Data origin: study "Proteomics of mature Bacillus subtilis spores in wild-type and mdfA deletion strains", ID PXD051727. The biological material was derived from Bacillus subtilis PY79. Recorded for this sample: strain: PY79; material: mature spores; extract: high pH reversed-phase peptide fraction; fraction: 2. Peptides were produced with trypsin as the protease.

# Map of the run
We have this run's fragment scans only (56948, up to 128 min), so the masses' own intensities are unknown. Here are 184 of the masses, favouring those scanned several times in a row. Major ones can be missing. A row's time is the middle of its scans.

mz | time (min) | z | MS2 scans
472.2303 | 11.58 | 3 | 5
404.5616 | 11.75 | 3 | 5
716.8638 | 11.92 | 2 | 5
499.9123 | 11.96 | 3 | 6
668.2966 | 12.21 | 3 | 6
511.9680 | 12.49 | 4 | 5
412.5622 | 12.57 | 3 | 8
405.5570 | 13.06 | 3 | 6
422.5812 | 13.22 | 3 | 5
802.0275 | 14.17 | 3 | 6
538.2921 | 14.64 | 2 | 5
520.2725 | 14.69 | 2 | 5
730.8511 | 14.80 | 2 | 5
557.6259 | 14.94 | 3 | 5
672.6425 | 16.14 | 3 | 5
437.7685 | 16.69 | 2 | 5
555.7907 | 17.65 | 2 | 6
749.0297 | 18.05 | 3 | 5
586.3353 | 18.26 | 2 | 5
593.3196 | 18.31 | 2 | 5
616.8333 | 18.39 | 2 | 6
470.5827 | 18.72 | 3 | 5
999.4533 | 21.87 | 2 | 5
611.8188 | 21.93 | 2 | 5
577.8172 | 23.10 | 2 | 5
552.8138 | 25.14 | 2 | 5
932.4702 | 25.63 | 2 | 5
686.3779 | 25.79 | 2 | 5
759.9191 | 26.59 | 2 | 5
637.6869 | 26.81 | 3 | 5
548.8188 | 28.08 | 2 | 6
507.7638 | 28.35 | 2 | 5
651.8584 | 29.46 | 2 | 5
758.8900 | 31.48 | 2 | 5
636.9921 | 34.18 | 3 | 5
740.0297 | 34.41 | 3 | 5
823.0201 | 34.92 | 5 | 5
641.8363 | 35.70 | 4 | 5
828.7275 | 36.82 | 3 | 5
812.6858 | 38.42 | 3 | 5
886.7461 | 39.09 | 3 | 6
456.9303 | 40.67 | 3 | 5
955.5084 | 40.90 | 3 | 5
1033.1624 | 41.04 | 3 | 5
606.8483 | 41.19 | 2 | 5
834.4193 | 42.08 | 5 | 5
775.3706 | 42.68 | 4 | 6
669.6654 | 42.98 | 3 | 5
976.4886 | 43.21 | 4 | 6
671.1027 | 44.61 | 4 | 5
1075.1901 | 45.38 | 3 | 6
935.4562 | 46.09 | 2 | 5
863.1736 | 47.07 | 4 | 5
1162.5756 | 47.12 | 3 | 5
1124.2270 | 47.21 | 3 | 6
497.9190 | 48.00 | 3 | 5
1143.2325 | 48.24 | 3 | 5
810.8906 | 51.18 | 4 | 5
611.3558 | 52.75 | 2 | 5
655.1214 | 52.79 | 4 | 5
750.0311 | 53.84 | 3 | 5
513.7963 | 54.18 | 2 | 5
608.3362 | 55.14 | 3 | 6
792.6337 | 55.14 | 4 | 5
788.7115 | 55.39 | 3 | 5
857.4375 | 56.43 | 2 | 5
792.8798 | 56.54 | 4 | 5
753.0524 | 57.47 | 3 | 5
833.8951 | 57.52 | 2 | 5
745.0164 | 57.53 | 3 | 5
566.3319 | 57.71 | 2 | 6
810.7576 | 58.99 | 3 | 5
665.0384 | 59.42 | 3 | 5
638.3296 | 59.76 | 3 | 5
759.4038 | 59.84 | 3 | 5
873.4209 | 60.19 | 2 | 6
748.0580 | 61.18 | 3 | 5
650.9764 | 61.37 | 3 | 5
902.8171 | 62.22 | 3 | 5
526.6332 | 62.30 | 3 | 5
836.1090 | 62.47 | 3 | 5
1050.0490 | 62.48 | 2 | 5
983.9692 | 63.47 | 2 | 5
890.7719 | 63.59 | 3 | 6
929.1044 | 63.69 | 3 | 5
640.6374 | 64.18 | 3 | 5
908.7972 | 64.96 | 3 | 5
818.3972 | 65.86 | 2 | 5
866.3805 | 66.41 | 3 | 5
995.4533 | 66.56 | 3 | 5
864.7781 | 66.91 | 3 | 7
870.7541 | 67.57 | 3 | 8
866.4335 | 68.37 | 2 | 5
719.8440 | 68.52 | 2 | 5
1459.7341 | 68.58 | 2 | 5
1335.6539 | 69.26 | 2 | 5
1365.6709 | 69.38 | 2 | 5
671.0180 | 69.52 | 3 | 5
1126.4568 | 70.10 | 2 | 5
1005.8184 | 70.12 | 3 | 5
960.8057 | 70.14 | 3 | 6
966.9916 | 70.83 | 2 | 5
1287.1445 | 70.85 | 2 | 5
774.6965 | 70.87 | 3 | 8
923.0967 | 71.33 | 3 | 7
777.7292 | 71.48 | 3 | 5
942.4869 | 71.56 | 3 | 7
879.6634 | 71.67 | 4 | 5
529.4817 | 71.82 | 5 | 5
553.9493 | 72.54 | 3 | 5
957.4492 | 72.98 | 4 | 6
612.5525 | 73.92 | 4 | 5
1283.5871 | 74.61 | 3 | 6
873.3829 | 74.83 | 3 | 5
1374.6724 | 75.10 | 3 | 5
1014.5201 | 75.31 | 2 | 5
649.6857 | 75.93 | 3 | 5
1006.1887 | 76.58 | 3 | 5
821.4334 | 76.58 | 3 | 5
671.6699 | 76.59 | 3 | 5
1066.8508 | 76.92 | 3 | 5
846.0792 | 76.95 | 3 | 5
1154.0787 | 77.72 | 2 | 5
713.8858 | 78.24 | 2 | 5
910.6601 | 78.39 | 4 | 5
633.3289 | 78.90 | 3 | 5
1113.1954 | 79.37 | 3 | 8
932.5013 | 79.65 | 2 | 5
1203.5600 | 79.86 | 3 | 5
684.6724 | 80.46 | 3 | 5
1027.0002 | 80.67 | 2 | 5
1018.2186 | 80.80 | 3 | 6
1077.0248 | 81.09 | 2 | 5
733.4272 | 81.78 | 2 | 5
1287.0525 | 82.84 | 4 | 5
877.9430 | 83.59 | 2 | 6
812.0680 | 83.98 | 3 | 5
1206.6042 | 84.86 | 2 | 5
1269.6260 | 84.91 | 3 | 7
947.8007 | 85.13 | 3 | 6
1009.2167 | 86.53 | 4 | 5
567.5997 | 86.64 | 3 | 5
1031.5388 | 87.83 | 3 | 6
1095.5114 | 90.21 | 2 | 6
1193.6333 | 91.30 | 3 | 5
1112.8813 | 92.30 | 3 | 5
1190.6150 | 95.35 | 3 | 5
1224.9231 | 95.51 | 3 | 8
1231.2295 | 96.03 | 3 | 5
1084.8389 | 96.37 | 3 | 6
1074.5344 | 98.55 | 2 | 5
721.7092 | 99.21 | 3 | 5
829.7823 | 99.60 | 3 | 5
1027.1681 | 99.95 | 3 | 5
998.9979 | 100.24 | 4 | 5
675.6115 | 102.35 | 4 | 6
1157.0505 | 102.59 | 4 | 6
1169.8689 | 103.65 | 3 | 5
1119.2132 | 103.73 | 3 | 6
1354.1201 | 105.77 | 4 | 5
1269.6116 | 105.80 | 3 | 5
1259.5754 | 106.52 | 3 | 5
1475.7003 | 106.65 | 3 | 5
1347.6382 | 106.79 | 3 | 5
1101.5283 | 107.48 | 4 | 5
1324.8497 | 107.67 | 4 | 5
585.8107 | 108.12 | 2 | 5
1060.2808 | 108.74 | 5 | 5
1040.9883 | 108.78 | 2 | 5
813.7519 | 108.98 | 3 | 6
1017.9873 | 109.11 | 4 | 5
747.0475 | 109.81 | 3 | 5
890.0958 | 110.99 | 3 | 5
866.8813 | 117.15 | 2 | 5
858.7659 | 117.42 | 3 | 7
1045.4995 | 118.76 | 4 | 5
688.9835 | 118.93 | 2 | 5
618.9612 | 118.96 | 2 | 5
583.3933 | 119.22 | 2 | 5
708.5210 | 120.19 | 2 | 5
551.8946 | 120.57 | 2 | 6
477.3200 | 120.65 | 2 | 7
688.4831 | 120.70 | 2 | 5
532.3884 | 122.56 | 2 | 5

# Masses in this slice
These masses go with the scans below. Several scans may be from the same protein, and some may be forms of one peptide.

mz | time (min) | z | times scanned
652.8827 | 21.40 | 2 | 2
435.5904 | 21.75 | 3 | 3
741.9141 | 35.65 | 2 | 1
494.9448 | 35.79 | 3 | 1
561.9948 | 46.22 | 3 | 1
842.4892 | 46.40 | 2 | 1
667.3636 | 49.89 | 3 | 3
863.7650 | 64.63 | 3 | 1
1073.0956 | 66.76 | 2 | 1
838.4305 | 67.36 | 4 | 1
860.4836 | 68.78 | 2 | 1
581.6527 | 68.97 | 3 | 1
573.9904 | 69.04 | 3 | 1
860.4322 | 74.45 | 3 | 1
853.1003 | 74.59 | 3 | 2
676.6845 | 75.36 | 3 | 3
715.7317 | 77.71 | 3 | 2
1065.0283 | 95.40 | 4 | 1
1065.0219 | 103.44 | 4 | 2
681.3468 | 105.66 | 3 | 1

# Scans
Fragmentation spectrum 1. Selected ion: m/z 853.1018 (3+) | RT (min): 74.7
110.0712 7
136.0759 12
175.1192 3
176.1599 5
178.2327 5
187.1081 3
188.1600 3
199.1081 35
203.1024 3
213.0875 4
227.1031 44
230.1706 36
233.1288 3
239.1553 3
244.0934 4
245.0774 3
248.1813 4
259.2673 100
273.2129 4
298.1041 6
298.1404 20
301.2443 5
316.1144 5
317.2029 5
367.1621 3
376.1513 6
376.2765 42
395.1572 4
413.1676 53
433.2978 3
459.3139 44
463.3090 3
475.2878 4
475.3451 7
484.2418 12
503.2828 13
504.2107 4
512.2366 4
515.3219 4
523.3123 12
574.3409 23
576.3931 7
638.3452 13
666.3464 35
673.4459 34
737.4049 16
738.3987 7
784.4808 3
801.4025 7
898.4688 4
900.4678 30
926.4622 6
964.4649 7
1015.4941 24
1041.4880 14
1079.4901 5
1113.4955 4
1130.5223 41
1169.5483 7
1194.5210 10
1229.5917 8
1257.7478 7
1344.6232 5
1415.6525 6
Best hit: (tmt)-SWYPYDQLDEETQPTVK(tmt)
Confidence: firm
From: DNA-directed RNA polymerase subunit delta (rpoE, P12464)
Peak identities:
m/z 136.0759: Imm-Y
m/z 230.1706: whole tag
m/z 317.2029: b1
m/z 376.1513: internal-PYD
m/z 376.2765: y1
m/z 475.2878: a2
m/z 475.3451: y2
m/z 503.2828: b2
m/z 504.2107: internal-PYDQ
m/z 576.3931: y3
m/z 666.3464: b3
m/z 673.4459: y4
m/z 784.4808: y5-NH3
m/z 898.4688: a5
m/z 926.4622: b5
m/z 1041.4880: b6
m/z 1169.5483: b7

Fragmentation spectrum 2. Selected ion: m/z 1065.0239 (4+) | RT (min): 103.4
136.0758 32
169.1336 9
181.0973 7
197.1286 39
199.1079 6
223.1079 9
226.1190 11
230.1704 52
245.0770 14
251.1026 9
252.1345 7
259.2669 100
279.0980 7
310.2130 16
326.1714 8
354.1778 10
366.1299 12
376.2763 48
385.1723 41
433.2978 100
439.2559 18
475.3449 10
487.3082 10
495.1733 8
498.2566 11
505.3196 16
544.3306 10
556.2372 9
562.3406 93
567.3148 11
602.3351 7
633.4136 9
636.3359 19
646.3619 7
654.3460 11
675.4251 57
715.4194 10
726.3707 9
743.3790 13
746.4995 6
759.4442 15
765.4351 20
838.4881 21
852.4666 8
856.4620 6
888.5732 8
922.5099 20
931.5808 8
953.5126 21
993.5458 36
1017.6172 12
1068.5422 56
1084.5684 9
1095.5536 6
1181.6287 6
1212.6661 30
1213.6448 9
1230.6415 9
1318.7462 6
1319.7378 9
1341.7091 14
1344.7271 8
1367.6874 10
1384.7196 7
Best hit: (tmt)-TVSELYAPINGTVVEVNEDLDDSPEFVNESPYEK(tmt)
Confidence: good
From: Glycine cleavage system H protein (gcvH, O32174)
Peak identities:
m/z 136.0758: Imm-Y
m/z 230.1704: whole tag
m/z 376.2763: y1
m/z 487.3082: y2-H2O
m/z 505.3196: y2
m/z 646.3619: b4
m/z 759.4442: b5
m/z 765.4351: y4
m/z 852.4666: y5
m/z 922.5099: b6
m/z 993.5458: b7
m/z 1095.5536: y7

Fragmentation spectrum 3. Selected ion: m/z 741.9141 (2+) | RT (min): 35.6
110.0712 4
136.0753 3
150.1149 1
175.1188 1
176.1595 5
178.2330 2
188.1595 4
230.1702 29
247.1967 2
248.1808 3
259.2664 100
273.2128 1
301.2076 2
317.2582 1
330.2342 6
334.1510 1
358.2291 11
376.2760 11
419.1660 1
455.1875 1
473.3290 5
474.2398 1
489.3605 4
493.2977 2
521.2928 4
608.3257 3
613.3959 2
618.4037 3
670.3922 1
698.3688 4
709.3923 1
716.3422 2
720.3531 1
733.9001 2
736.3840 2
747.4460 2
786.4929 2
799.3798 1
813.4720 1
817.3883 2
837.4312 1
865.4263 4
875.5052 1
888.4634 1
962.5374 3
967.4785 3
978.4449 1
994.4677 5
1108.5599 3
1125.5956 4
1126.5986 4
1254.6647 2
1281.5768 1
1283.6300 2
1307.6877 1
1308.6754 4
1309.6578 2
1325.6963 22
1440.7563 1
Best hit: (tmt)-QYSQEELK(tmt)
Confidence: firm
From: DNA-directed RNA polymerase subunit delta (rpoE, P12464)
Peak identities:
m/z 136.0753: Imm-Y
m/z 230.1702: whole tag
m/z 330.2342: a1
m/z 358.2291: b1
m/z 376.2760: y1
m/z 489.3605: y2
m/z 493.2977: a2
m/z 521.2928: b2
m/z 608.3257: b3
m/z 618.4037: y3
m/z 736.3840: b4
m/z 747.4460: y4
m/z 837.4312: a5
m/z 865.4263: b5
m/z 875.5052: y5
m/z 962.5374: y6
m/z 994.4677: b6
m/z 1125.5956: y7
m/z 1126.5986: y7 isotope

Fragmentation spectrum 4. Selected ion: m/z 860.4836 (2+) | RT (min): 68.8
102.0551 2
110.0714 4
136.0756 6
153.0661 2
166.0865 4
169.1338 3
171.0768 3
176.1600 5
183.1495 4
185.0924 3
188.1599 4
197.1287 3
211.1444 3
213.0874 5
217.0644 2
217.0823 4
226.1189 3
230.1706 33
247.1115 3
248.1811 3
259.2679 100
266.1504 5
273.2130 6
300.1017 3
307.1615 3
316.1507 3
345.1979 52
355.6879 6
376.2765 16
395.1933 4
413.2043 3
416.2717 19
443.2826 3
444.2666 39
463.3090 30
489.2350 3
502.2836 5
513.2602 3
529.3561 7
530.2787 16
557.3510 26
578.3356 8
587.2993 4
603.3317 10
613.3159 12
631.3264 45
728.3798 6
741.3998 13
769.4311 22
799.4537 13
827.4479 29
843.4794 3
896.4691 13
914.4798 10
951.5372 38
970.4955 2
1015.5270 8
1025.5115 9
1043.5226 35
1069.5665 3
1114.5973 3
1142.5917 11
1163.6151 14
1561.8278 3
Best hit: (tmt)-DVLPDPIYN(deam)SK(tmt)
Confidence: firm
From: Small ribosomal subunit protein uS7 (rpsG, P21469)
Peak identities:
m/z 136.0756: Imm-Y
m/z 230.1706: whole tag
m/z 345.1979: b1
m/z 376.2765: y1
m/z 416.2717: a2
m/z 444.2666: b2
m/z 463.3090: y2
m/z 489.2350: internal-DPIY
m/z 529.3561: a3
m/z 557.3510: b3
m/z 578.3356: y3
m/z 741.3998: y4
m/z 769.4311: b5
m/z 951.5372: y6
m/z 1163.6151: y8

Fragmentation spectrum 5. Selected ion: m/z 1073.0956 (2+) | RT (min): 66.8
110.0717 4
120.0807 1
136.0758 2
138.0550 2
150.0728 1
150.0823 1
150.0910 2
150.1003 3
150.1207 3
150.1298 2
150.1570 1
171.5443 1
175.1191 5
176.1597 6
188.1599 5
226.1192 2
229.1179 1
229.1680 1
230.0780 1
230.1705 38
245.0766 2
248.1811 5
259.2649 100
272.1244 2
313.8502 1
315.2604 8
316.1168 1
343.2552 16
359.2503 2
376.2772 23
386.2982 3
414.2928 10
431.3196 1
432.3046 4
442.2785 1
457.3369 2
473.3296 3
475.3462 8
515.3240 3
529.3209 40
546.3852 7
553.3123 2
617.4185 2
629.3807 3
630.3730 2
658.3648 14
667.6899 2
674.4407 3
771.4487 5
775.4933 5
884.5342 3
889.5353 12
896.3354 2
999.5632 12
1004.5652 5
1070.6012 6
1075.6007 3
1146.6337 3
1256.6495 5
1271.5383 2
Best hit: (tmt)-LAN(deam)EILDAAN(deam)NTGAAVK(tmt)
Confidence: firm
From: Small ribosomal subunit protein uS7 (rpsG, P21469)
Peak identities:
m/z 229.1179: internal-LD
m/z 230.0780: internal-N(deam)N
m/z 230.1705: whole tag
m/z 245.0766: internal-N(deam)E
m/z 315.2604: a1
m/z 316.1168: internal-AN(deam)E
m/z 343.2552: b1
m/z 359.2503: y1-NH3
m/z 376.2772: y1
m/z 386.2982: a2
m/z 414.2928: b2
m/z 457.3369: y2-H2O
m/z 475.3462: y2
m/z 529.3209: b3
m/z 546.3852: y3
m/z 617.4185: y4
m/z 630.3730: a4
m/z 658.3648: b4
m/z 674.4407: y5
m/z 771.4487: b5
m/z 775.4933: y6
m/z 884.5342: b6
m/z 889.5353: y7
m/z 999.5632: b7
m/z 1004.5652: y8
m/z 1070.6012: b8
m/z 1075.6007: y9
m/z 1146.6337: y10
m/z 1256.6495: b10

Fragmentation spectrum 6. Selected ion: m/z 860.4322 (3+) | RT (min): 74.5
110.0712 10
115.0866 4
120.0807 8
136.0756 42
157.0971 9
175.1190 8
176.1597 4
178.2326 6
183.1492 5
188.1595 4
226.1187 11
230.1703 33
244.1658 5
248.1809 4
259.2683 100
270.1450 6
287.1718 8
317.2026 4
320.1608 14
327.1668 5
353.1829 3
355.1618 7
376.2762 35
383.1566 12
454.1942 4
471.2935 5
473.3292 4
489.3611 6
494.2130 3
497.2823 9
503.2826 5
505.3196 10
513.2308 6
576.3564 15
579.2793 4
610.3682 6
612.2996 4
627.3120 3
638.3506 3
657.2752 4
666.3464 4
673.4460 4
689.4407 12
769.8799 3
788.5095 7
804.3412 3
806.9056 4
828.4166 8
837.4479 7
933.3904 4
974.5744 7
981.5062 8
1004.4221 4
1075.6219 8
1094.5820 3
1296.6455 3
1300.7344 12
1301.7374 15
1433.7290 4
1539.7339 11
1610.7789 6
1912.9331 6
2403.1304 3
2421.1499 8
Best hit: unknown

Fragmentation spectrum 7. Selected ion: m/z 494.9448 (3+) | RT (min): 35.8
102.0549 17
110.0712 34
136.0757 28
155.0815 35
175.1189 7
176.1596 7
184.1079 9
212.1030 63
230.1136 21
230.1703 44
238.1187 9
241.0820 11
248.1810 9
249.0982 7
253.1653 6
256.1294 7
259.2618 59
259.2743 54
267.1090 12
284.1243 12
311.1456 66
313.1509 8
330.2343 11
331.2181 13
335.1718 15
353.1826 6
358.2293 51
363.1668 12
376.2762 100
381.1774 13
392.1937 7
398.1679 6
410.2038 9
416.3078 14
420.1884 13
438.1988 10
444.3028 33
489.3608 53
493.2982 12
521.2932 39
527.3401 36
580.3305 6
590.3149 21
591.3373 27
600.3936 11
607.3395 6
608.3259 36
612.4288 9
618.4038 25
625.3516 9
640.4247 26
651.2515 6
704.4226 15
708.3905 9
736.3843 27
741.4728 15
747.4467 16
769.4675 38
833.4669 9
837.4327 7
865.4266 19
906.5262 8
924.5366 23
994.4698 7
The same neutral mass as scan 3, at another charge and at about the same time. Shared peaks include scan 3's b3, b4, b5, b6, y1, y2, y3 and y4.
Best hit: (tmt)-QYSQEELK(tmt)
Confidence: firm
From: DNA-directed RNA polymerase subunit delta (rpoE, P12464)
Peak identities:
m/z 102.0549: Imm-E
m/z 136.0757: Imm-Y
m/z 230.1703: whole tag
m/z 330.2343: a1
m/z 358.2293: b1
m/z 376.2762: y1
m/z 489.3608: y2
m/z 493.2982: a2
m/z 521.2932: b2
m/z 580.3305: a3
m/z 590.3149: b3-H2O
m/z 600.3936: y3-H2O
m/z 608.3259: b3
m/z 618.4038: y3
m/z 708.3905: a4
m/z 736.3843: b4
m/z 747.4467: y4
m/z 837.4327: a5
m/z 865.4266: b5
m/z 994.4698: b6

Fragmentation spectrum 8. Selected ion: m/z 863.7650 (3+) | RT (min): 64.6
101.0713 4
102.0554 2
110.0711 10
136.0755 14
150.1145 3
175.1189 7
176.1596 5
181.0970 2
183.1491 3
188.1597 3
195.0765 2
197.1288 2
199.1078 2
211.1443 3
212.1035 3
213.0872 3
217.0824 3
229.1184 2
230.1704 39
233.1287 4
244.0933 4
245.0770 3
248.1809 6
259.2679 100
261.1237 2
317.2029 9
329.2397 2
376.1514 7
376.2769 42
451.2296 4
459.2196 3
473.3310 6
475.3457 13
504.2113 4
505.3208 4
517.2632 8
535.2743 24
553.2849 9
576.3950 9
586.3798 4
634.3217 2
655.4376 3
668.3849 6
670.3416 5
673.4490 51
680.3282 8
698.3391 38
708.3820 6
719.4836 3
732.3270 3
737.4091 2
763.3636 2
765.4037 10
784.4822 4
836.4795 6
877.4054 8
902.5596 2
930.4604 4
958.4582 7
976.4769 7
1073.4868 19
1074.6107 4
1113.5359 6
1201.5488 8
Against scan 1, this peptide measures about 31.99 Da heavier. The peaks in common include that scan's b1, y1, y2, y3 and y4. Moved by the same mass: that scan's b2 to 535.2743, b3 to 698.3391, b5 to 958.4582, b6 to 1073.4868, b7 to 1201.5488.
Best hit: (tmt)-SW(diox)YPYDQLDEETQPTVK(tmt)
Confidence: good
From: DNA-directed RNA polymerase subunit delta (rpoE, P12464)
Peak identities:
m/z 101.0713: Imm-Q
m/z 102.0554: Imm-E
m/z 136.0755: Imm-Y
m/z 181.0970: internal-PT-H2O
m/z 199.1078: internal-PT
m/z 217.0824: internal-DE-CO
m/z 229.1184: internal-LD
m/z 230.1704: whole tag
m/z 233.1287: internal-YP-CO
m/z 244.0933: internal-DQ
m/z 245.0770: internal-DE
m/z 261.1237: internal-YP
m/z 317.2029: b1
m/z 376.1514: internal-PYD
m/z 376.2769: y1
m/z 475.3457: y2
m/z 504.2113: internal-PYDQ
m/z 517.2632: b2-H2O
m/z 535.2743: b2
m/z 576.3950: y3
m/z 655.4376: y4-H2O
m/z 670.3416: a3
m/z 673.4490: y4
m/z 680.3282: b3-H2O
m/z 698.3391: b3
m/z 732.3270: internal-PYDQLD
m/z 784.4822: y5-NH3
m/z 902.5596: y6
m/z 930.4604: a5
m/z 958.4582: b5
m/z 1073.4868: b6
m/z 1201.5488: b7

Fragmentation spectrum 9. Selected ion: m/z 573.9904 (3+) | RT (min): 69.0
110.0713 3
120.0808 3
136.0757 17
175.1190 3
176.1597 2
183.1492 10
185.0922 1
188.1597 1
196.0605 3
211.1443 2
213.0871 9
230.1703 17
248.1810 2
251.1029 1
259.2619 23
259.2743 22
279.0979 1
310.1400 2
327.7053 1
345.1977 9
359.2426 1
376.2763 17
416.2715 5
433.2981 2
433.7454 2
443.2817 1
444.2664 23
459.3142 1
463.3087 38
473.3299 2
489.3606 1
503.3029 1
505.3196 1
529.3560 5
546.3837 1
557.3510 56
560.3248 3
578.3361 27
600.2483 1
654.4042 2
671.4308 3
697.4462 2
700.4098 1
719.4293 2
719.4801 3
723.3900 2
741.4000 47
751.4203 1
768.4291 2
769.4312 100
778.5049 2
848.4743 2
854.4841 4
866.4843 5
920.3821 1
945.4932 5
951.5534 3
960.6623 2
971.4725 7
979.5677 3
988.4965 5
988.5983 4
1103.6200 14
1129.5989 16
The same neutral mass as scan 4, in a different charge state and at about the same time. Shared peaks include scan 4's b1, b2, b3, b5, y1, y2, y3 and y4.
Best hit: (tmt)-DVLPDPIYN(deam)SK(tmt)
Confidence: firm
From: Small ribosomal subunit protein uS7 (rpsG, P21469)
Peak identities:
m/z 136.0757: Imm-Y
m/z 183.1492: internal-LP-CO
m/z 185.0922: internal-PD-CO
m/z 211.1443: internal-LP
m/z 213.0871: internal-PD
m/z 230.1703: whole tag
m/z 251.1029: internal-YN(deam)-CO
m/z 279.0979: internal-YN(deam)
m/z 310.1400: internal-PDP
m/z 345.1977: b1
m/z 376.2763: y1
m/z 416.2715: a2
m/z 444.2664: b2
m/z 463.3087: y2
m/z 529.3560: a3
m/z 557.3510: b3
m/z 560.3248: y3-H2O
m/z 578.3361: y3
m/z 654.4042: b4
m/z 723.3900: y4-H2O
m/z 741.4000: y4
m/z 751.4203: b5-H2O
m/z 769.4312: b5
m/z 848.4743: b6-H2O
m/z 854.4841: y5
m/z 866.4843: b6
m/z 979.5677: b7

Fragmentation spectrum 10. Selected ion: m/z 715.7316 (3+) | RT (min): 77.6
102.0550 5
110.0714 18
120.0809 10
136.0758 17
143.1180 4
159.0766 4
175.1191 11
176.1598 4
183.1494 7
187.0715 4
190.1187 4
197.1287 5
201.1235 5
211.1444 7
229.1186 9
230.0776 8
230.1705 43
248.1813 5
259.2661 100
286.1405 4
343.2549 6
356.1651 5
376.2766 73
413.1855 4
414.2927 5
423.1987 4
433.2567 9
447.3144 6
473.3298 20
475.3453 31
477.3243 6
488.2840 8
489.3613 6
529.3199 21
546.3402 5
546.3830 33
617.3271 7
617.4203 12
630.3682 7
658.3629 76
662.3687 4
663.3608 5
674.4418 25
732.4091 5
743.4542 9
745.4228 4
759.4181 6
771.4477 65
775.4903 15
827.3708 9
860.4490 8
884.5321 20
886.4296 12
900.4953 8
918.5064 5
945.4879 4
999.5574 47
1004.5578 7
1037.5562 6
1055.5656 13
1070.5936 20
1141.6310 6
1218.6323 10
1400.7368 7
Same neutral mass as scan 5, at another charge, but 11 min later. A modification may sit on another residue here, which would move the fragments between the two sites. The peaks in common include that scan's b8, y1, y2, y3, y4, y5, y6 and y8.
Best hit: (tmt)-LAN(deam)EILDAANN(deam)TGAAVK(tmt)
Confidence: tentative
Other contenders: (tmt)-LAN(deam)EILDAAN(deam)NTGAAVK(tmt) (tentative)
From: Small ribosomal subunit protein uS7 (rpsG, P21469)
Peak identities for the first candidate:
m/z 102.0550: Imm-E
m/z 159.0766: internal-TG
m/z 187.0715: internal-AN(deam)
m/z 201.1235: internal-LD-CO
m/z 229.1186: internal-LD
m/z 230.0776: internal-NN(deam)
m/z 230.1705: whole tag
m/z 343.2549: b1
m/z 376.2766: y1
m/z 414.2927: b2
m/z 475.3453: y2
m/z 529.3199: b3
m/z 546.3830: y3
m/z 617.4203: y4
m/z 630.3682: a4
m/z 658.3629: b4
m/z 674.4418: y5
m/z 743.4542: a5
m/z 771.4477: b5
m/z 775.4903: y6
m/z 884.5321: b6
m/z 999.5574: b7
m/z 1004.5578: y8
m/z 1070.5936: b8
m/z 1141.6310: b9

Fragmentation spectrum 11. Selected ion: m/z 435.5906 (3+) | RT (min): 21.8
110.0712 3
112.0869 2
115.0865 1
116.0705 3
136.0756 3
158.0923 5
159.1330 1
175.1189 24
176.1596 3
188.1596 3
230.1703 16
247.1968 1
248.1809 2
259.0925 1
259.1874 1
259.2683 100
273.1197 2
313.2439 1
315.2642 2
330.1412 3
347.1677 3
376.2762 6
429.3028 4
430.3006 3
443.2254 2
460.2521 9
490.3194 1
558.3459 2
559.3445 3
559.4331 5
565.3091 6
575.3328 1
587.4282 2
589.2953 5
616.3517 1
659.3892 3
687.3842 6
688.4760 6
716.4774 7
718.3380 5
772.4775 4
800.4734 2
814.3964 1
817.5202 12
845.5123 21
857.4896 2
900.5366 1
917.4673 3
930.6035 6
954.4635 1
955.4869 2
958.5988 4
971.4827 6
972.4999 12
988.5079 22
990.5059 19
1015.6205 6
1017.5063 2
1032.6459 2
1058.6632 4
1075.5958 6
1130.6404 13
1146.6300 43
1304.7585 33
Best hit: (tmt)-K(tmt)EELGDR
Confidence: firm
From: DNA-directed RNA polymerase subunit delta (rpoE, P12464)
Peak identities:
m/z 112.0869: Imm-R-NH3
m/z 158.0923: y1-NH3
m/z 175.1189: y1
m/z 230.1703: whole tag
m/z 273.1197: y2-NH3
m/z 330.1412: y3-NH3
m/z 347.1677: y3
m/z 443.2254: y4-NH3
m/z 460.2521: y4
m/z 559.4331: a1
m/z 587.4282: b1
m/z 589.2953: y5
m/z 688.4760: a2
m/z 716.4774: b2
m/z 718.3380: y6
m/z 817.5202: a3
m/z 845.5123: b3
m/z 930.6035: a4
m/z 958.5988: b4
m/z 1015.6205: b5
m/z 1130.6404: b6
m/z 1304.7585: parent

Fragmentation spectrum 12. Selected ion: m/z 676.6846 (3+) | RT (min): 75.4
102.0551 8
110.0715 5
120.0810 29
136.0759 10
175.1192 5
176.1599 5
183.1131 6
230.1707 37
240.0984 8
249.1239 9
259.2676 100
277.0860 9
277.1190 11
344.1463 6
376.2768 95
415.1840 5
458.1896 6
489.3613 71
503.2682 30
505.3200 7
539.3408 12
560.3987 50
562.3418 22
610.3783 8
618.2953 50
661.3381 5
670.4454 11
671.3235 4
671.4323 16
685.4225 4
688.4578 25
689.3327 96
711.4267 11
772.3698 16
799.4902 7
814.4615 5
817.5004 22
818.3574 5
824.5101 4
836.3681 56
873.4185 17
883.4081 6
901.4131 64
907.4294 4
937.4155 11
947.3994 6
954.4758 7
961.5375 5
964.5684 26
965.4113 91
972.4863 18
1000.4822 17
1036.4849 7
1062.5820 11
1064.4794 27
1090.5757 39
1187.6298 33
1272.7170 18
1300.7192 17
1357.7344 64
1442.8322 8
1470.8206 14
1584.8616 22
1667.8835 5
Best hit: (tmt)-TGN(deam)DAM(ox)EVFEQALK(tmt)
Confidence: good
From: Small ribosomal subunit protein uS7 (rpsG, P21469)
Peak identities:
m/z 102.0551: Imm-E
m/z 120.0810: Imm-F
m/z 230.1707: whole tag
m/z 249.1239: internal-FE-CO
m/z 277.0860: internal-M(ox)E
m/z 277.1190: internal-FE
m/z 376.2768: y1
m/z 489.3613: y2
m/z 503.2682: b3
m/z 560.3987: y3
m/z 618.2953: b4
m/z 661.3381: a5
m/z 670.4454: y4-H2O
m/z 671.3235: b5-H2O
m/z 671.4323: y4-NH3
m/z 688.4578: y4
m/z 689.3327: b5
m/z 772.3698: b6-CH4SO
m/z 799.4902: y5-H2O
m/z 817.5004: y5
m/z 818.3574: b6-H2O
m/z 836.3681: b6
m/z 901.4131: b7-CH4SO
m/z 937.4155: a7
m/z 947.3994: b7-H2O
m/z 964.5684: y6
m/z 965.4113: b7
m/z 1000.4822: b8-CH4SO
m/z 1036.4849: a8
m/z 1064.4794: b8

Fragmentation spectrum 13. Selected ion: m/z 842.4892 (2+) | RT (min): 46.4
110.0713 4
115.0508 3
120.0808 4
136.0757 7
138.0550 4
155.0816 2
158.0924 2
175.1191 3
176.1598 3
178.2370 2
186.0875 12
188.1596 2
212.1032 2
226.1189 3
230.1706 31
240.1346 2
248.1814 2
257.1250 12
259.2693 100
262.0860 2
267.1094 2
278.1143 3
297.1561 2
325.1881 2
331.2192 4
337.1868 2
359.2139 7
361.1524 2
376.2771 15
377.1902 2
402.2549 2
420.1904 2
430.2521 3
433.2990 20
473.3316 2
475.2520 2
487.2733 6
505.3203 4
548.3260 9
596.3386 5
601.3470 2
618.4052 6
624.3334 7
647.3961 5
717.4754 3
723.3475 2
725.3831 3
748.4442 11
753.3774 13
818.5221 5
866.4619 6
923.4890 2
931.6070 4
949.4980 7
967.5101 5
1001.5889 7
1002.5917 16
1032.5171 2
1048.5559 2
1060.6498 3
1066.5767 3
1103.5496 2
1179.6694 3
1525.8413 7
Best hit: (tmt)-EAGHELTVIEK(tmt)
Confidence: firm
From: General stress protein 18 (yfkM, P80876)
Peak identities:
m/z 110.0713: Imm-H
m/z 230.1706: whole tag
m/z 331.2192: a1
m/z 359.2139: b1
m/z 376.2771: y1
m/z 377.1902: b5++
m/z 402.2549: a2
m/z 430.2521: b2
m/z 475.2520: b7-H2O++
m/z 487.2733: b3
m/z 505.3203: y2
m/z 596.3386: a4
m/z 618.4052: y3
m/z 624.3334: b4
m/z 717.4754: y4
m/z 725.3831: a5
m/z 753.3774: b5
m/z 818.5221: y5
m/z 866.4619: b6
m/z 931.6070: y6
m/z 949.4980: b7-H2O
m/z 967.5101: b7
m/z 1060.6498: y7
m/z 1066.5767: b8
m/z 1179.6694: b9

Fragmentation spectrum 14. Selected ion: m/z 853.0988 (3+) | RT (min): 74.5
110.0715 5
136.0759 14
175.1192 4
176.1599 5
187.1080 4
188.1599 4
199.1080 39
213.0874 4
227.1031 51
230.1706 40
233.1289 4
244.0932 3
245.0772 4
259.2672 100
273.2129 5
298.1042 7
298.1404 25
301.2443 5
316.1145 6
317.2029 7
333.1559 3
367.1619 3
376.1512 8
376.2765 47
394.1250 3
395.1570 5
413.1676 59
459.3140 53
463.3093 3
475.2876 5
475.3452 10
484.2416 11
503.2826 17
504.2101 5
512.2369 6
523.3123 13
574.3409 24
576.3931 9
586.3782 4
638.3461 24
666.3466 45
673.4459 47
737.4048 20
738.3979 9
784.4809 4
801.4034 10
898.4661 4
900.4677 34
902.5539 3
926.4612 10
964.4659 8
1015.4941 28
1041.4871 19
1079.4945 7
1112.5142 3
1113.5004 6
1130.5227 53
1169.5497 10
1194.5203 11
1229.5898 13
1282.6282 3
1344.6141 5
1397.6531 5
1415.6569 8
Same precursor as scan 1 and at about the same time. Recurring here: scan 1's b3, b5, b6, b7, y1, y2, y3 and y4.
Best hit: (tmt)-SWYPYDQLDEETQPTVK(tmt)
Confidence: firm
From: DNA-directed RNA polymerase subunit delta (rpoE, P12464)
Peak identities:
m/z 136.0759: Imm-Y
m/z 230.1706: whole tag
m/z 317.2029: b1
m/z 376.1512: internal-PYD
m/z 376.2765: y1
m/z 475.2876: a2
m/z 475.3452: y2
m/z 503.2826: b2
m/z 504.2101: internal-PYDQ
m/z 576.3931: y3
m/z 666.3466: b3
m/z 673.4459: y4
m/z 784.4809: y5-NH3
m/z 898.4661: a5
m/z 902.5539: y6
m/z 926.4612: b5
m/z 1041.4871: b6
m/z 1169.5497: b7
m/z 1282.6282: b8
m/z 1397.6531: b9

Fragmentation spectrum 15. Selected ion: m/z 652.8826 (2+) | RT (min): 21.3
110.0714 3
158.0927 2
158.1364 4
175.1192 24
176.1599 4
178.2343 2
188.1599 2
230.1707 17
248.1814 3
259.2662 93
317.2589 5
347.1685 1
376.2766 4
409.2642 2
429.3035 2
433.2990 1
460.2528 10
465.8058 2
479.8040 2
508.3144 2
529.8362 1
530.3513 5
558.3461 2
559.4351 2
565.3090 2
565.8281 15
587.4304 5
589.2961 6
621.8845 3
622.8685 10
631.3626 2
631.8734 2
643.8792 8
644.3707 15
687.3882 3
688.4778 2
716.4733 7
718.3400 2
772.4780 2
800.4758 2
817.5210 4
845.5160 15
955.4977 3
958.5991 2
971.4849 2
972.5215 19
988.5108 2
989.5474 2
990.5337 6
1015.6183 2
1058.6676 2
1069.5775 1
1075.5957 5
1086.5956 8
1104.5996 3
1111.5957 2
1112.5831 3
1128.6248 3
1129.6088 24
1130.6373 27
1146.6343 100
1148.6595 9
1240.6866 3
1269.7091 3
Same neutral mass as scan 11, at another charge and at about the same time. Recurring here: scan 11's b3, b4, b5, y1, y3, y4, y5 and y6.
Best hit: (tmt)-K(tmt)EELGDR
Confidence: firm
From: DNA-directed RNA polymerase subunit delta (rpoE, P12464)
Peak identities:
m/z 158.0927: y1-NH3
m/z 175.1192: y1
m/z 230.1707: whole tag
m/z 347.1685: y3
m/z 460.2528: y4
m/z 479.8040: b4++
m/z 508.3144: b5++
m/z 559.4351: a1
m/z 565.8281: b6++
m/z 587.4304: b1
m/z 589.2961: y5
m/z 643.8792: parent-H2O++
m/z 644.3707: parent-NH3++
m/z 688.4778: a2
m/z 716.4733: b2
m/z 718.3400: y6
m/z 817.5210: a3
m/z 845.5160: b3
m/z 958.5991: b4
m/z 1015.6183: b5

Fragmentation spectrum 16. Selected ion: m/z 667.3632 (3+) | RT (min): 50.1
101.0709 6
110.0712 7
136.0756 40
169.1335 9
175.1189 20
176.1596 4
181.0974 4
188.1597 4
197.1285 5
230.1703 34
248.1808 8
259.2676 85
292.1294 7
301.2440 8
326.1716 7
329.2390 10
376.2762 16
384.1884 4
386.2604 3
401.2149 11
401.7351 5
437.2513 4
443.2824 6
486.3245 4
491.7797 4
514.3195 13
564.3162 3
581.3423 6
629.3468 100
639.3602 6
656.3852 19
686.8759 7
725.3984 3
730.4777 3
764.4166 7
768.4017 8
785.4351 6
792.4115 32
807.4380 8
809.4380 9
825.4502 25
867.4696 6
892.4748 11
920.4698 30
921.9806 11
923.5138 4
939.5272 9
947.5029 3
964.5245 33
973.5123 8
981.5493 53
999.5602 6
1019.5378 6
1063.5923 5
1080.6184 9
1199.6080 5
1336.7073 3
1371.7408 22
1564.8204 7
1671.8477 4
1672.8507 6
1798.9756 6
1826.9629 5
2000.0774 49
Best hit: (tmt)-VGGAN(deam)YQVPVEVRPER
Confidence: firm
From: Small ribosomal subunit protein uS7 (rpsG, P21469)
Peak identities:
m/z 101.0709: Imm-Q
m/z 136.0756: Imm-Y
m/z 169.1335: internal-VP-CO
m/z 175.1189: y1
m/z 197.1285: internal-VP
m/z 230.1703: whole tag
m/z 292.1294: internal-YQ
m/z 301.2440: a1
m/z 326.1716: internal-PVE
m/z 329.2390: b1
m/z 384.1884: y3-NH3
m/z 386.2604: b2
m/z 401.2149: y3
m/z 443.2824: b3
m/z 486.3245: a4
m/z 514.3195: b4
m/z 581.3423: internal-PVEVR
m/z 629.3468: b5
m/z 639.3602: y5-NH3
m/z 656.3852: y5
m/z 764.4166: a6
m/z 768.4017: y6-NH3
m/z 785.4351: y6
m/z 792.4115: b6
m/z 867.4696: y7-NH3
m/z 892.4748: a7
m/z 920.4698: b7
m/z 964.5245: y8-NH3
m/z 981.5493: y8
m/z 1019.5378: b8
m/z 1063.5923: y9-NH3
m/z 1080.6184: y9
m/z 1371.7408: y11
m/z 1671.8477: y15
m/z 1672.8507: y15 isotope
m/z 2000.0774: parent

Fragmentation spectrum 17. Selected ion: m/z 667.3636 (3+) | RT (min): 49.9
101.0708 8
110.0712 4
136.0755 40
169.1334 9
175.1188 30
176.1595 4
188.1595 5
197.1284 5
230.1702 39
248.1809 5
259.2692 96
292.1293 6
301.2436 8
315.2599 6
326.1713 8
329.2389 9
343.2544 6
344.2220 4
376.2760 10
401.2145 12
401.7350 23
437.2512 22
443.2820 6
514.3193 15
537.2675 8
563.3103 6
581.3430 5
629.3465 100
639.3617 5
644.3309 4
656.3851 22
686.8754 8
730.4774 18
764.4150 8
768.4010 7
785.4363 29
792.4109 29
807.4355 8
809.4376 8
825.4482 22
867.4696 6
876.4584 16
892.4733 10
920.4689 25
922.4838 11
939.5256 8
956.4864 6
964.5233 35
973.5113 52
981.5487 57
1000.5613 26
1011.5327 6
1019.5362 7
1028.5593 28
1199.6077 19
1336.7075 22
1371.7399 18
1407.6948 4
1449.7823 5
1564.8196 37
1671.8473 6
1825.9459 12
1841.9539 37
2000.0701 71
Same precursor as scan 16 and at about the same time. Recurring here: that scan's b7, b8, y1, y3, y5, y8, y11 and y15.
Best hit: (tmt)-VGGAN(deam)YQVPVEVRPER
Confidence: firm
From: Small ribosomal subunit protein uS7 (rpsG, P21469)
Peak identities:
m/z 101.0708: Imm-Q
m/z 136.0755: Imm-Y
m/z 175.1188: y1
m/z 230.1702: whole tag
m/z 301.2436: a1
m/z 326.1713: internal-PVE
m/z 329.2389: b1
m/z 401.2145: y3
m/z 443.2820: b3
m/z 514.3193: b4
m/z 581.3430: internal-PVEVR
m/z 629.3465: b5
m/z 639.3617: y5-NH3
m/z 656.3851: y5
m/z 764.4150: a6
m/z 768.4010: y6-NH3
m/z 792.4109: b6
m/z 867.4696: y7-NH3
m/z 892.4733: a7
m/z 920.4689: b7
m/z 964.5233: y8-NH3
m/z 981.5487: y8
m/z 1019.5362: b8
m/z 1371.7399: y11
m/z 1671.8473: y15
m/z 2000.0701: parent

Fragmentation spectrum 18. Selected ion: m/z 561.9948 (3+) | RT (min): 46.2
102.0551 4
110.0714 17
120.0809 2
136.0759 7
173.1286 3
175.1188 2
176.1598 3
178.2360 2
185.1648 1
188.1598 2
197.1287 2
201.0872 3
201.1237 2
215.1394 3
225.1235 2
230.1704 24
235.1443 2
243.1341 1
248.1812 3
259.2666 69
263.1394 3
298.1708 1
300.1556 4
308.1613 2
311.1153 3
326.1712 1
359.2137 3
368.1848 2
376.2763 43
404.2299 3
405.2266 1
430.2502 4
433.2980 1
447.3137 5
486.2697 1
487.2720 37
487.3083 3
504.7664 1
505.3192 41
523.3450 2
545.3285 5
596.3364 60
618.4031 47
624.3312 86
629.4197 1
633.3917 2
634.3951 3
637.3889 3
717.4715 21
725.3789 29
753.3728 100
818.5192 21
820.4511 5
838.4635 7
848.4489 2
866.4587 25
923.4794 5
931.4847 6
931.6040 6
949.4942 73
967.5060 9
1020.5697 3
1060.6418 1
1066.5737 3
The same neutral mass as scan 13, in a different charge state and at about the same time. The peaks in common include scan 13's b8, y1, y2, y3, y4, y5, y6 and y7.
Best hit: (tmt)-EAGHELTVIEK(tmt)
Confidence: firm
From: General stress protein 18 (yfkM, P80876)
Peak identities:
m/z 102.0551: Imm-E
m/z 110.0714: Imm-H
m/z 173.1286: internal-TV-CO
m/z 197.1287: internal-LT-H2O
m/z 201.1237: internal-TV
m/z 215.1394: internal-LT
m/z 225.1235: internal-EL-H2O
m/z 230.1704: whole tag
m/z 243.1341: internal-EL
m/z 359.2137: b1
m/z 368.1848: b5-H2O++
m/z 376.2763: y1
m/z 430.2502: b2
m/z 487.2720: b3
m/z 487.3083: y2-H2O
m/z 505.3192: y2
m/z 596.3364: a4
m/z 618.4031: y3
m/z 624.3312: b4
m/z 717.4715: y4
m/z 725.3789: a5
m/z 753.3728: b5
m/z 818.5192: y5
m/z 838.4635: a6
m/z 848.4489: b6-H2O
m/z 866.4587: b6
m/z 931.6040: y6
m/z 949.4942: b7-H2O
m/z 967.5060: b7
m/z 1060.6418: y7
m/z 1066.5737: b8

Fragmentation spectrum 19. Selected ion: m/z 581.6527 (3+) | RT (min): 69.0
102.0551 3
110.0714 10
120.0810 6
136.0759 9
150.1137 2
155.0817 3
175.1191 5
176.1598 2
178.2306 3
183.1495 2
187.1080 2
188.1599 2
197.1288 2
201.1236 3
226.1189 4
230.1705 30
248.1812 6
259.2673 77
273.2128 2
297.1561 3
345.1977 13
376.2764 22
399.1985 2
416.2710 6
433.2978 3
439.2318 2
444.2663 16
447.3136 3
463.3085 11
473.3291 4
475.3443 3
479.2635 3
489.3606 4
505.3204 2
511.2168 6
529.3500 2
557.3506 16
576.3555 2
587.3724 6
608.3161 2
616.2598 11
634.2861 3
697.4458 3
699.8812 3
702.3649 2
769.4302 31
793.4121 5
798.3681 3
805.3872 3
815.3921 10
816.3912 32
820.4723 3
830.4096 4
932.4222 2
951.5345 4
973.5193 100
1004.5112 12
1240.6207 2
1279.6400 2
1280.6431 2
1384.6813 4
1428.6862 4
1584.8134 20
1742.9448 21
Best hit: none found

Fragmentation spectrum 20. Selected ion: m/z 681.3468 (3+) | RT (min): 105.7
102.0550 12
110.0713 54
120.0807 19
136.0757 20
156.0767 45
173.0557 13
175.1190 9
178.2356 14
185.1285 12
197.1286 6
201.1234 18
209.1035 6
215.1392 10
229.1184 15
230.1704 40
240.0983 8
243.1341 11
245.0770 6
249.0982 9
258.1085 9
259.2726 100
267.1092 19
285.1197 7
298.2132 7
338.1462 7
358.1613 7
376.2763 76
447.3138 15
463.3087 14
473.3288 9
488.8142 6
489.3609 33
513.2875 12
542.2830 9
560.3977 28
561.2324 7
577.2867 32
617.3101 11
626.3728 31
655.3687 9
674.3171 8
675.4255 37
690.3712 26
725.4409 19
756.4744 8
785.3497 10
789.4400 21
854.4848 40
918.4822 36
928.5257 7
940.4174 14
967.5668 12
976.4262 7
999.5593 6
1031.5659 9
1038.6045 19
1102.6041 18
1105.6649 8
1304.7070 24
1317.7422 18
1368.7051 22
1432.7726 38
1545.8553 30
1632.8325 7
Best hit: (tmt)-EM(ox)ALVEIAHELFEEH
Confidence: good
From: DNA-directed RNA polymerase subunit delta (rpoE, P12464)
Peak identities:
m/z 102.0550: Imm-E
m/z 110.0713: Imm-H
m/z 120.0807: Imm-F
m/z 156.0767: y1
m/z 230.1704: whole tag
m/z 267.1092: y2-H2O
m/z 285.1197: y2
m/z 338.1462: internal-AHE
m/z 513.2875: b3-CH4SO
m/z 561.2324: y4
m/z 577.2867: b3
m/z 626.3728: b4-CH4SO
m/z 674.3171: y5
m/z 690.3712: b4
m/z 725.4409: b5-CH4SO
m/z 785.3497: y6-H2O
m/z 789.4400: b5
m/z 854.4848: b6-CH4SO
m/z 918.4822: b6
m/z 940.4174: y7
m/z 967.5668: b7-CH4SO
m/z 1031.5659: b7
m/z 1038.6045: b8-CH4SO
m/z 1102.6041: b8
m/z 1304.7070: b10-CH4SO
m/z 1368.7051: b10

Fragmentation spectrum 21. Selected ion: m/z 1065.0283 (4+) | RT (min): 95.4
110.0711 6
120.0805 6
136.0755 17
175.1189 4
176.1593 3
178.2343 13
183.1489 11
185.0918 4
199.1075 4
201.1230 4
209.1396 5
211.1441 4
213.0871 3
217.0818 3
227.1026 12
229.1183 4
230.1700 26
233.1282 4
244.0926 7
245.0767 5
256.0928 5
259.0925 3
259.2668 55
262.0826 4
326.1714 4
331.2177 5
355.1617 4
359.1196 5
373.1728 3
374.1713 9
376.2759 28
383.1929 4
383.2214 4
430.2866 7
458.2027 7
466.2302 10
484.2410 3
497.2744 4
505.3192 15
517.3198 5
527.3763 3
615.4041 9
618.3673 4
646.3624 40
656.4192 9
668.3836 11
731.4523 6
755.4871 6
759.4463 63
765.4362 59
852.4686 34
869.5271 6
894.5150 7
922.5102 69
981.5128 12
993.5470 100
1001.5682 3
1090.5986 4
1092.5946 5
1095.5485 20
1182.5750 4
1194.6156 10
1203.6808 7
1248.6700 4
Same precursor as scan 2, but 8 min earlier. Recurring here: scan 2's b5, b6, b7, y1, y2, y4, y5 and y7.
Best hit: (tmt)-TVSELYAPINGTVVEVNEDLDDSPEFVNESPYEK(tmt)
Confidence: firm
From: Glycine cleavage system H protein (gcvH, O32174)
Peak identities:
m/z 120.0805: Imm-F
m/z 136.0755: Imm-Y
m/z 183.1489: internal-PI-CO
m/z 185.0918: internal-SP
m/z 199.1075: internal-PE-CO
m/z 201.1230: internal-TV
m/z 211.1441: internal-PI
m/z 217.0818: internal-SE
m/z 227.1026: internal-PE
m/z 229.1183: internal-VE
m/z 230.1700: whole tag
m/z 244.0926: internal-NE
m/z 245.0767: internal-ED
m/z 331.2177: b1
m/z 359.1196: internal-NED
m/z 374.1713: internal-PEF
m/z 376.2759: y1
m/z 383.2214: y4++
m/z 430.2866: b2
m/z 505.3192: y2
m/z 517.3198: b3
m/z 618.3673: a4
m/z 646.3624: b4
m/z 668.3836: y3
m/z 731.4523: a5
m/z 759.4463: b5
m/z 765.4362: y4
m/z 852.4686: y5
m/z 894.5150: a6
m/z 922.5102: b6
m/z 981.5128: y6
m/z 993.5470: b7
m/z 1090.5986: b8
m/z 1095.5485: y7
m/z 1194.6156: y8
m/z 1203.6808: b9

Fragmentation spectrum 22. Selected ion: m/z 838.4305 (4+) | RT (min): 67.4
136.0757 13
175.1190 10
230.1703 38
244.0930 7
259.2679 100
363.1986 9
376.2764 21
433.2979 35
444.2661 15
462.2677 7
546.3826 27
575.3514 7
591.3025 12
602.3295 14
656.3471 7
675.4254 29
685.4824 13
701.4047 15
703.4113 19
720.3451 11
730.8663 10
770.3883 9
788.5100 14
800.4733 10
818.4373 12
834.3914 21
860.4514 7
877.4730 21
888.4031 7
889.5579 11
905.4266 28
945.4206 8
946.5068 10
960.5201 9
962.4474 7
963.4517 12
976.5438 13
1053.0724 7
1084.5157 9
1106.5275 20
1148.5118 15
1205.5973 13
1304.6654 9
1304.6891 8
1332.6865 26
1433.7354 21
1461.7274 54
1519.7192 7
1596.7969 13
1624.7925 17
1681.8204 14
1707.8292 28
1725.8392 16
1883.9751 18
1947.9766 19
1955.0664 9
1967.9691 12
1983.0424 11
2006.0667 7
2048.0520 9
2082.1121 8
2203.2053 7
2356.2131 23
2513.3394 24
Best hit: (tmt)-VDM(ox)ENAGADVVDK(tmt)EVVVC(cam)QDQLVTSR
Confidence: firm
From: General stress protein 18 (yfkM, P80876)
Peak identities:
m/z 175.1190: y1
m/z 230.1703: whole tag
m/z 244.0930: internal-GAD
m/z 363.1986: y3
m/z 444.2661: b2
m/z 462.2677: y4
m/z 575.3514: y5
m/z 591.3025: b3
m/z 656.3471: b4-CH4SO
m/z 701.4047: internal-VDK(tmt)E
m/z 703.4113: y6
m/z 720.3451: b4
m/z 770.3883: b5-CH4SO
m/z 818.4373: y7
m/z 834.3914: b5
m/z 888.4031: b6-NH3
m/z 905.4266: b6
m/z 945.4206: b7-NH3
m/z 962.4474: b7
m/z 1084.5157: b9-CH4SO
m/z 1106.5275: y9
m/z 1148.5118: b9
m/z 1205.5973: y10
m/z 1304.6654: y11
m/z 1883.9751: b14-CH4SO
m/z 1947.9766: b14
m/z 1983.0424: b15-CH4SO
m/z 2082.1121: b16-CH4SO
m/z 2203.2053: y17
Probably mixed in: (tmt)-SFRQEVPEEEYTIELGK(tmt) [z=3] - y1 376.2764, y2 433.2979, y3 546.3826, y4 675.4254, y5 788.5100, b5 877.4730, y6 889.5579, b6 976.5438

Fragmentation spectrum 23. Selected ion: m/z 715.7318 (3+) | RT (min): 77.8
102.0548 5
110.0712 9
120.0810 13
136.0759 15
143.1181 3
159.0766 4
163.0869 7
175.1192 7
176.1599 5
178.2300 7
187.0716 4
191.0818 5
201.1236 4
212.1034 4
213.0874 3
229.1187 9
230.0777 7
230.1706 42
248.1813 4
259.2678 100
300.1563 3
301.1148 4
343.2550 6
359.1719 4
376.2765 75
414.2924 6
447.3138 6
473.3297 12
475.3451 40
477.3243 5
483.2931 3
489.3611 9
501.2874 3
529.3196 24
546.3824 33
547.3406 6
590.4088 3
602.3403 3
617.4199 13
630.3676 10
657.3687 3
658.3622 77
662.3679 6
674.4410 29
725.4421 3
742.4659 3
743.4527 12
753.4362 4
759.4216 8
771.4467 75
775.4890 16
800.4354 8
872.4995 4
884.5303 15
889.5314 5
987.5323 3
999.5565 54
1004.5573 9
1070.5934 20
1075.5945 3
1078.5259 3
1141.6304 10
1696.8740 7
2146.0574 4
The same neutral mass as scan 5, in a different charge state, but 11 min later. Recurring here: scan 5's y2, y3, y4, y5, y6, y7, y8 and y9.
Best hit: (tmt)-LAN(deam)EILDAAN(deam)NTGAAVK(tmt)
Confidence: good
Other contenders: (tmt)-LAN(deam)EILDAANN(deam)TGAAVK(tmt) (speculative)
From: Small ribosomal subunit protein uS7 (rpsG, P21469)
Peak identities for the first candidate:
m/z 102.0548: Imm-E
m/z 159.0766: internal-TG
m/z 187.0716: internal-AN(deam)
m/z 201.1236: internal-LD-CO
m/z 229.1187: internal-LD
m/z 230.0777: internal-N(deam)N
m/z 230.1706: whole tag
m/z 300.1563: internal-LDA
m/z 301.1148: internal-AN(deam)N
m/z 343.2550: b1
m/z 376.2765: y1
m/z 414.2924: b2
m/z 475.3451: y2
m/z 529.3196: b3
m/z 546.3824: y3
m/z 617.4199: y4
m/z 630.3676: a4
m/z 658.3622: b4
m/z 674.4410: y5
m/z 743.4527: a5
m/z 753.4362: b5-H2O
m/z 771.4467: b5
m/z 775.4890: y6
m/z 872.4995: y7-NH3
m/z 884.5303: b6
m/z 889.5314: y7
m/z 987.5323: y8-NH3
m/z 999.5565: b7
m/z 1004.5573: y8
m/z 1070.5934: b8
m/z 1075.5945: y9
m/z 1141.6304: b9

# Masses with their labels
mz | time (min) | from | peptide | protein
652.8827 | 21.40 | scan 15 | (tmt)-K(tmt)EELGDR | rpoE
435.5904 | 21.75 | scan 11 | (tmt)-K(tmt)EELGDR | rpoE
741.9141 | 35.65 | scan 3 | (tmt)-QYSQEELK(tmt) | rpoE
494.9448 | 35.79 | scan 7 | (tmt)-QYSQEELK(tmt) | rpoE
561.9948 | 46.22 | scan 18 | (tmt)-EAGHELTVIEK(tmt) | yfkM
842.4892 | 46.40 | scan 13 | (tmt)-EAGHELTVIEK(tmt) | yfkM
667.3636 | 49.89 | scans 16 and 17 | (tmt)-VGGAN(deam)YQVPVEVRPER | rpsG
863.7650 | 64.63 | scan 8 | (tmt)-SW(diox)YPYDQLDEETQPTVK(tmt) | rpoE
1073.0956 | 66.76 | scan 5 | (tmt)-LAN(deam)EILDAAN(deam)NTGAAVK(tmt) | rpsG
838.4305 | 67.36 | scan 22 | (tmt)-VDM(ox)ENAGADVVDK(tmt)EVVVC(cam)QDQLVTSR | yfkM
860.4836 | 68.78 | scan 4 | (tmt)-DVLPDPIYN(deam)SK(tmt) | rpsG
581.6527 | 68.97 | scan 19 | unknown | -
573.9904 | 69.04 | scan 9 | (tmt)-DVLPDPIYN(deam)SK(tmt) | rpsG
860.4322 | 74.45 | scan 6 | unknown | -
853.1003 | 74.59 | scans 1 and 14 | (tmt)-SWYPYDQLDEETQPTVK(tmt) | rpoE
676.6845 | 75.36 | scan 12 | (tmt)-TGN(deam)DAM(ox)EVFEQALK(tmt) | rpsG
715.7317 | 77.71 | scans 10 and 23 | (tmt)-LAN(deam)EILDAAN(deam)NTGAAVK(tmt) (site uncertain) | rpsG
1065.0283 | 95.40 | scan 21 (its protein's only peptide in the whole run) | (tmt)-TVSELYAPINGTVVEVNEDLDDSPEFVNESPYEK(tmt) | gcvH (rests on one peptide)
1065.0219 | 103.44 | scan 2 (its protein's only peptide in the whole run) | (tmt)-TVSELYAPINGTVVEVNEDLDDSPEFVNESPYEK(tmt) | gcvH (rests on one peptide)
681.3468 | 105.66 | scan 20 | (tmt)-EM(ox)ALVEIAHELFEEH | rpoE

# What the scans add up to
- Scans 1, 3, 7, 8, 11, 14, 15 and 20: 4 peptides of DNA-directed RNA polymerase subunit delta (rpoE, P12464). These scans cover residues 5-27, 48-54 and 80-96 of its 173 residues.
- Scans 4, 5, 9, 10, 12, 16, 17 and 23: 4 peptides of Small ribosomal subunit protein uS7 (rpsG, P21469). These scans cover residues 11-21, 54-67, 80-95 and 120-136 of its 156 residues.
- Scans 13, 18 and 22: 2 peptides of General stress protein 18 (yfkM, P80876). These scans cover residues 27-37 and 129-154 of its 172 residues.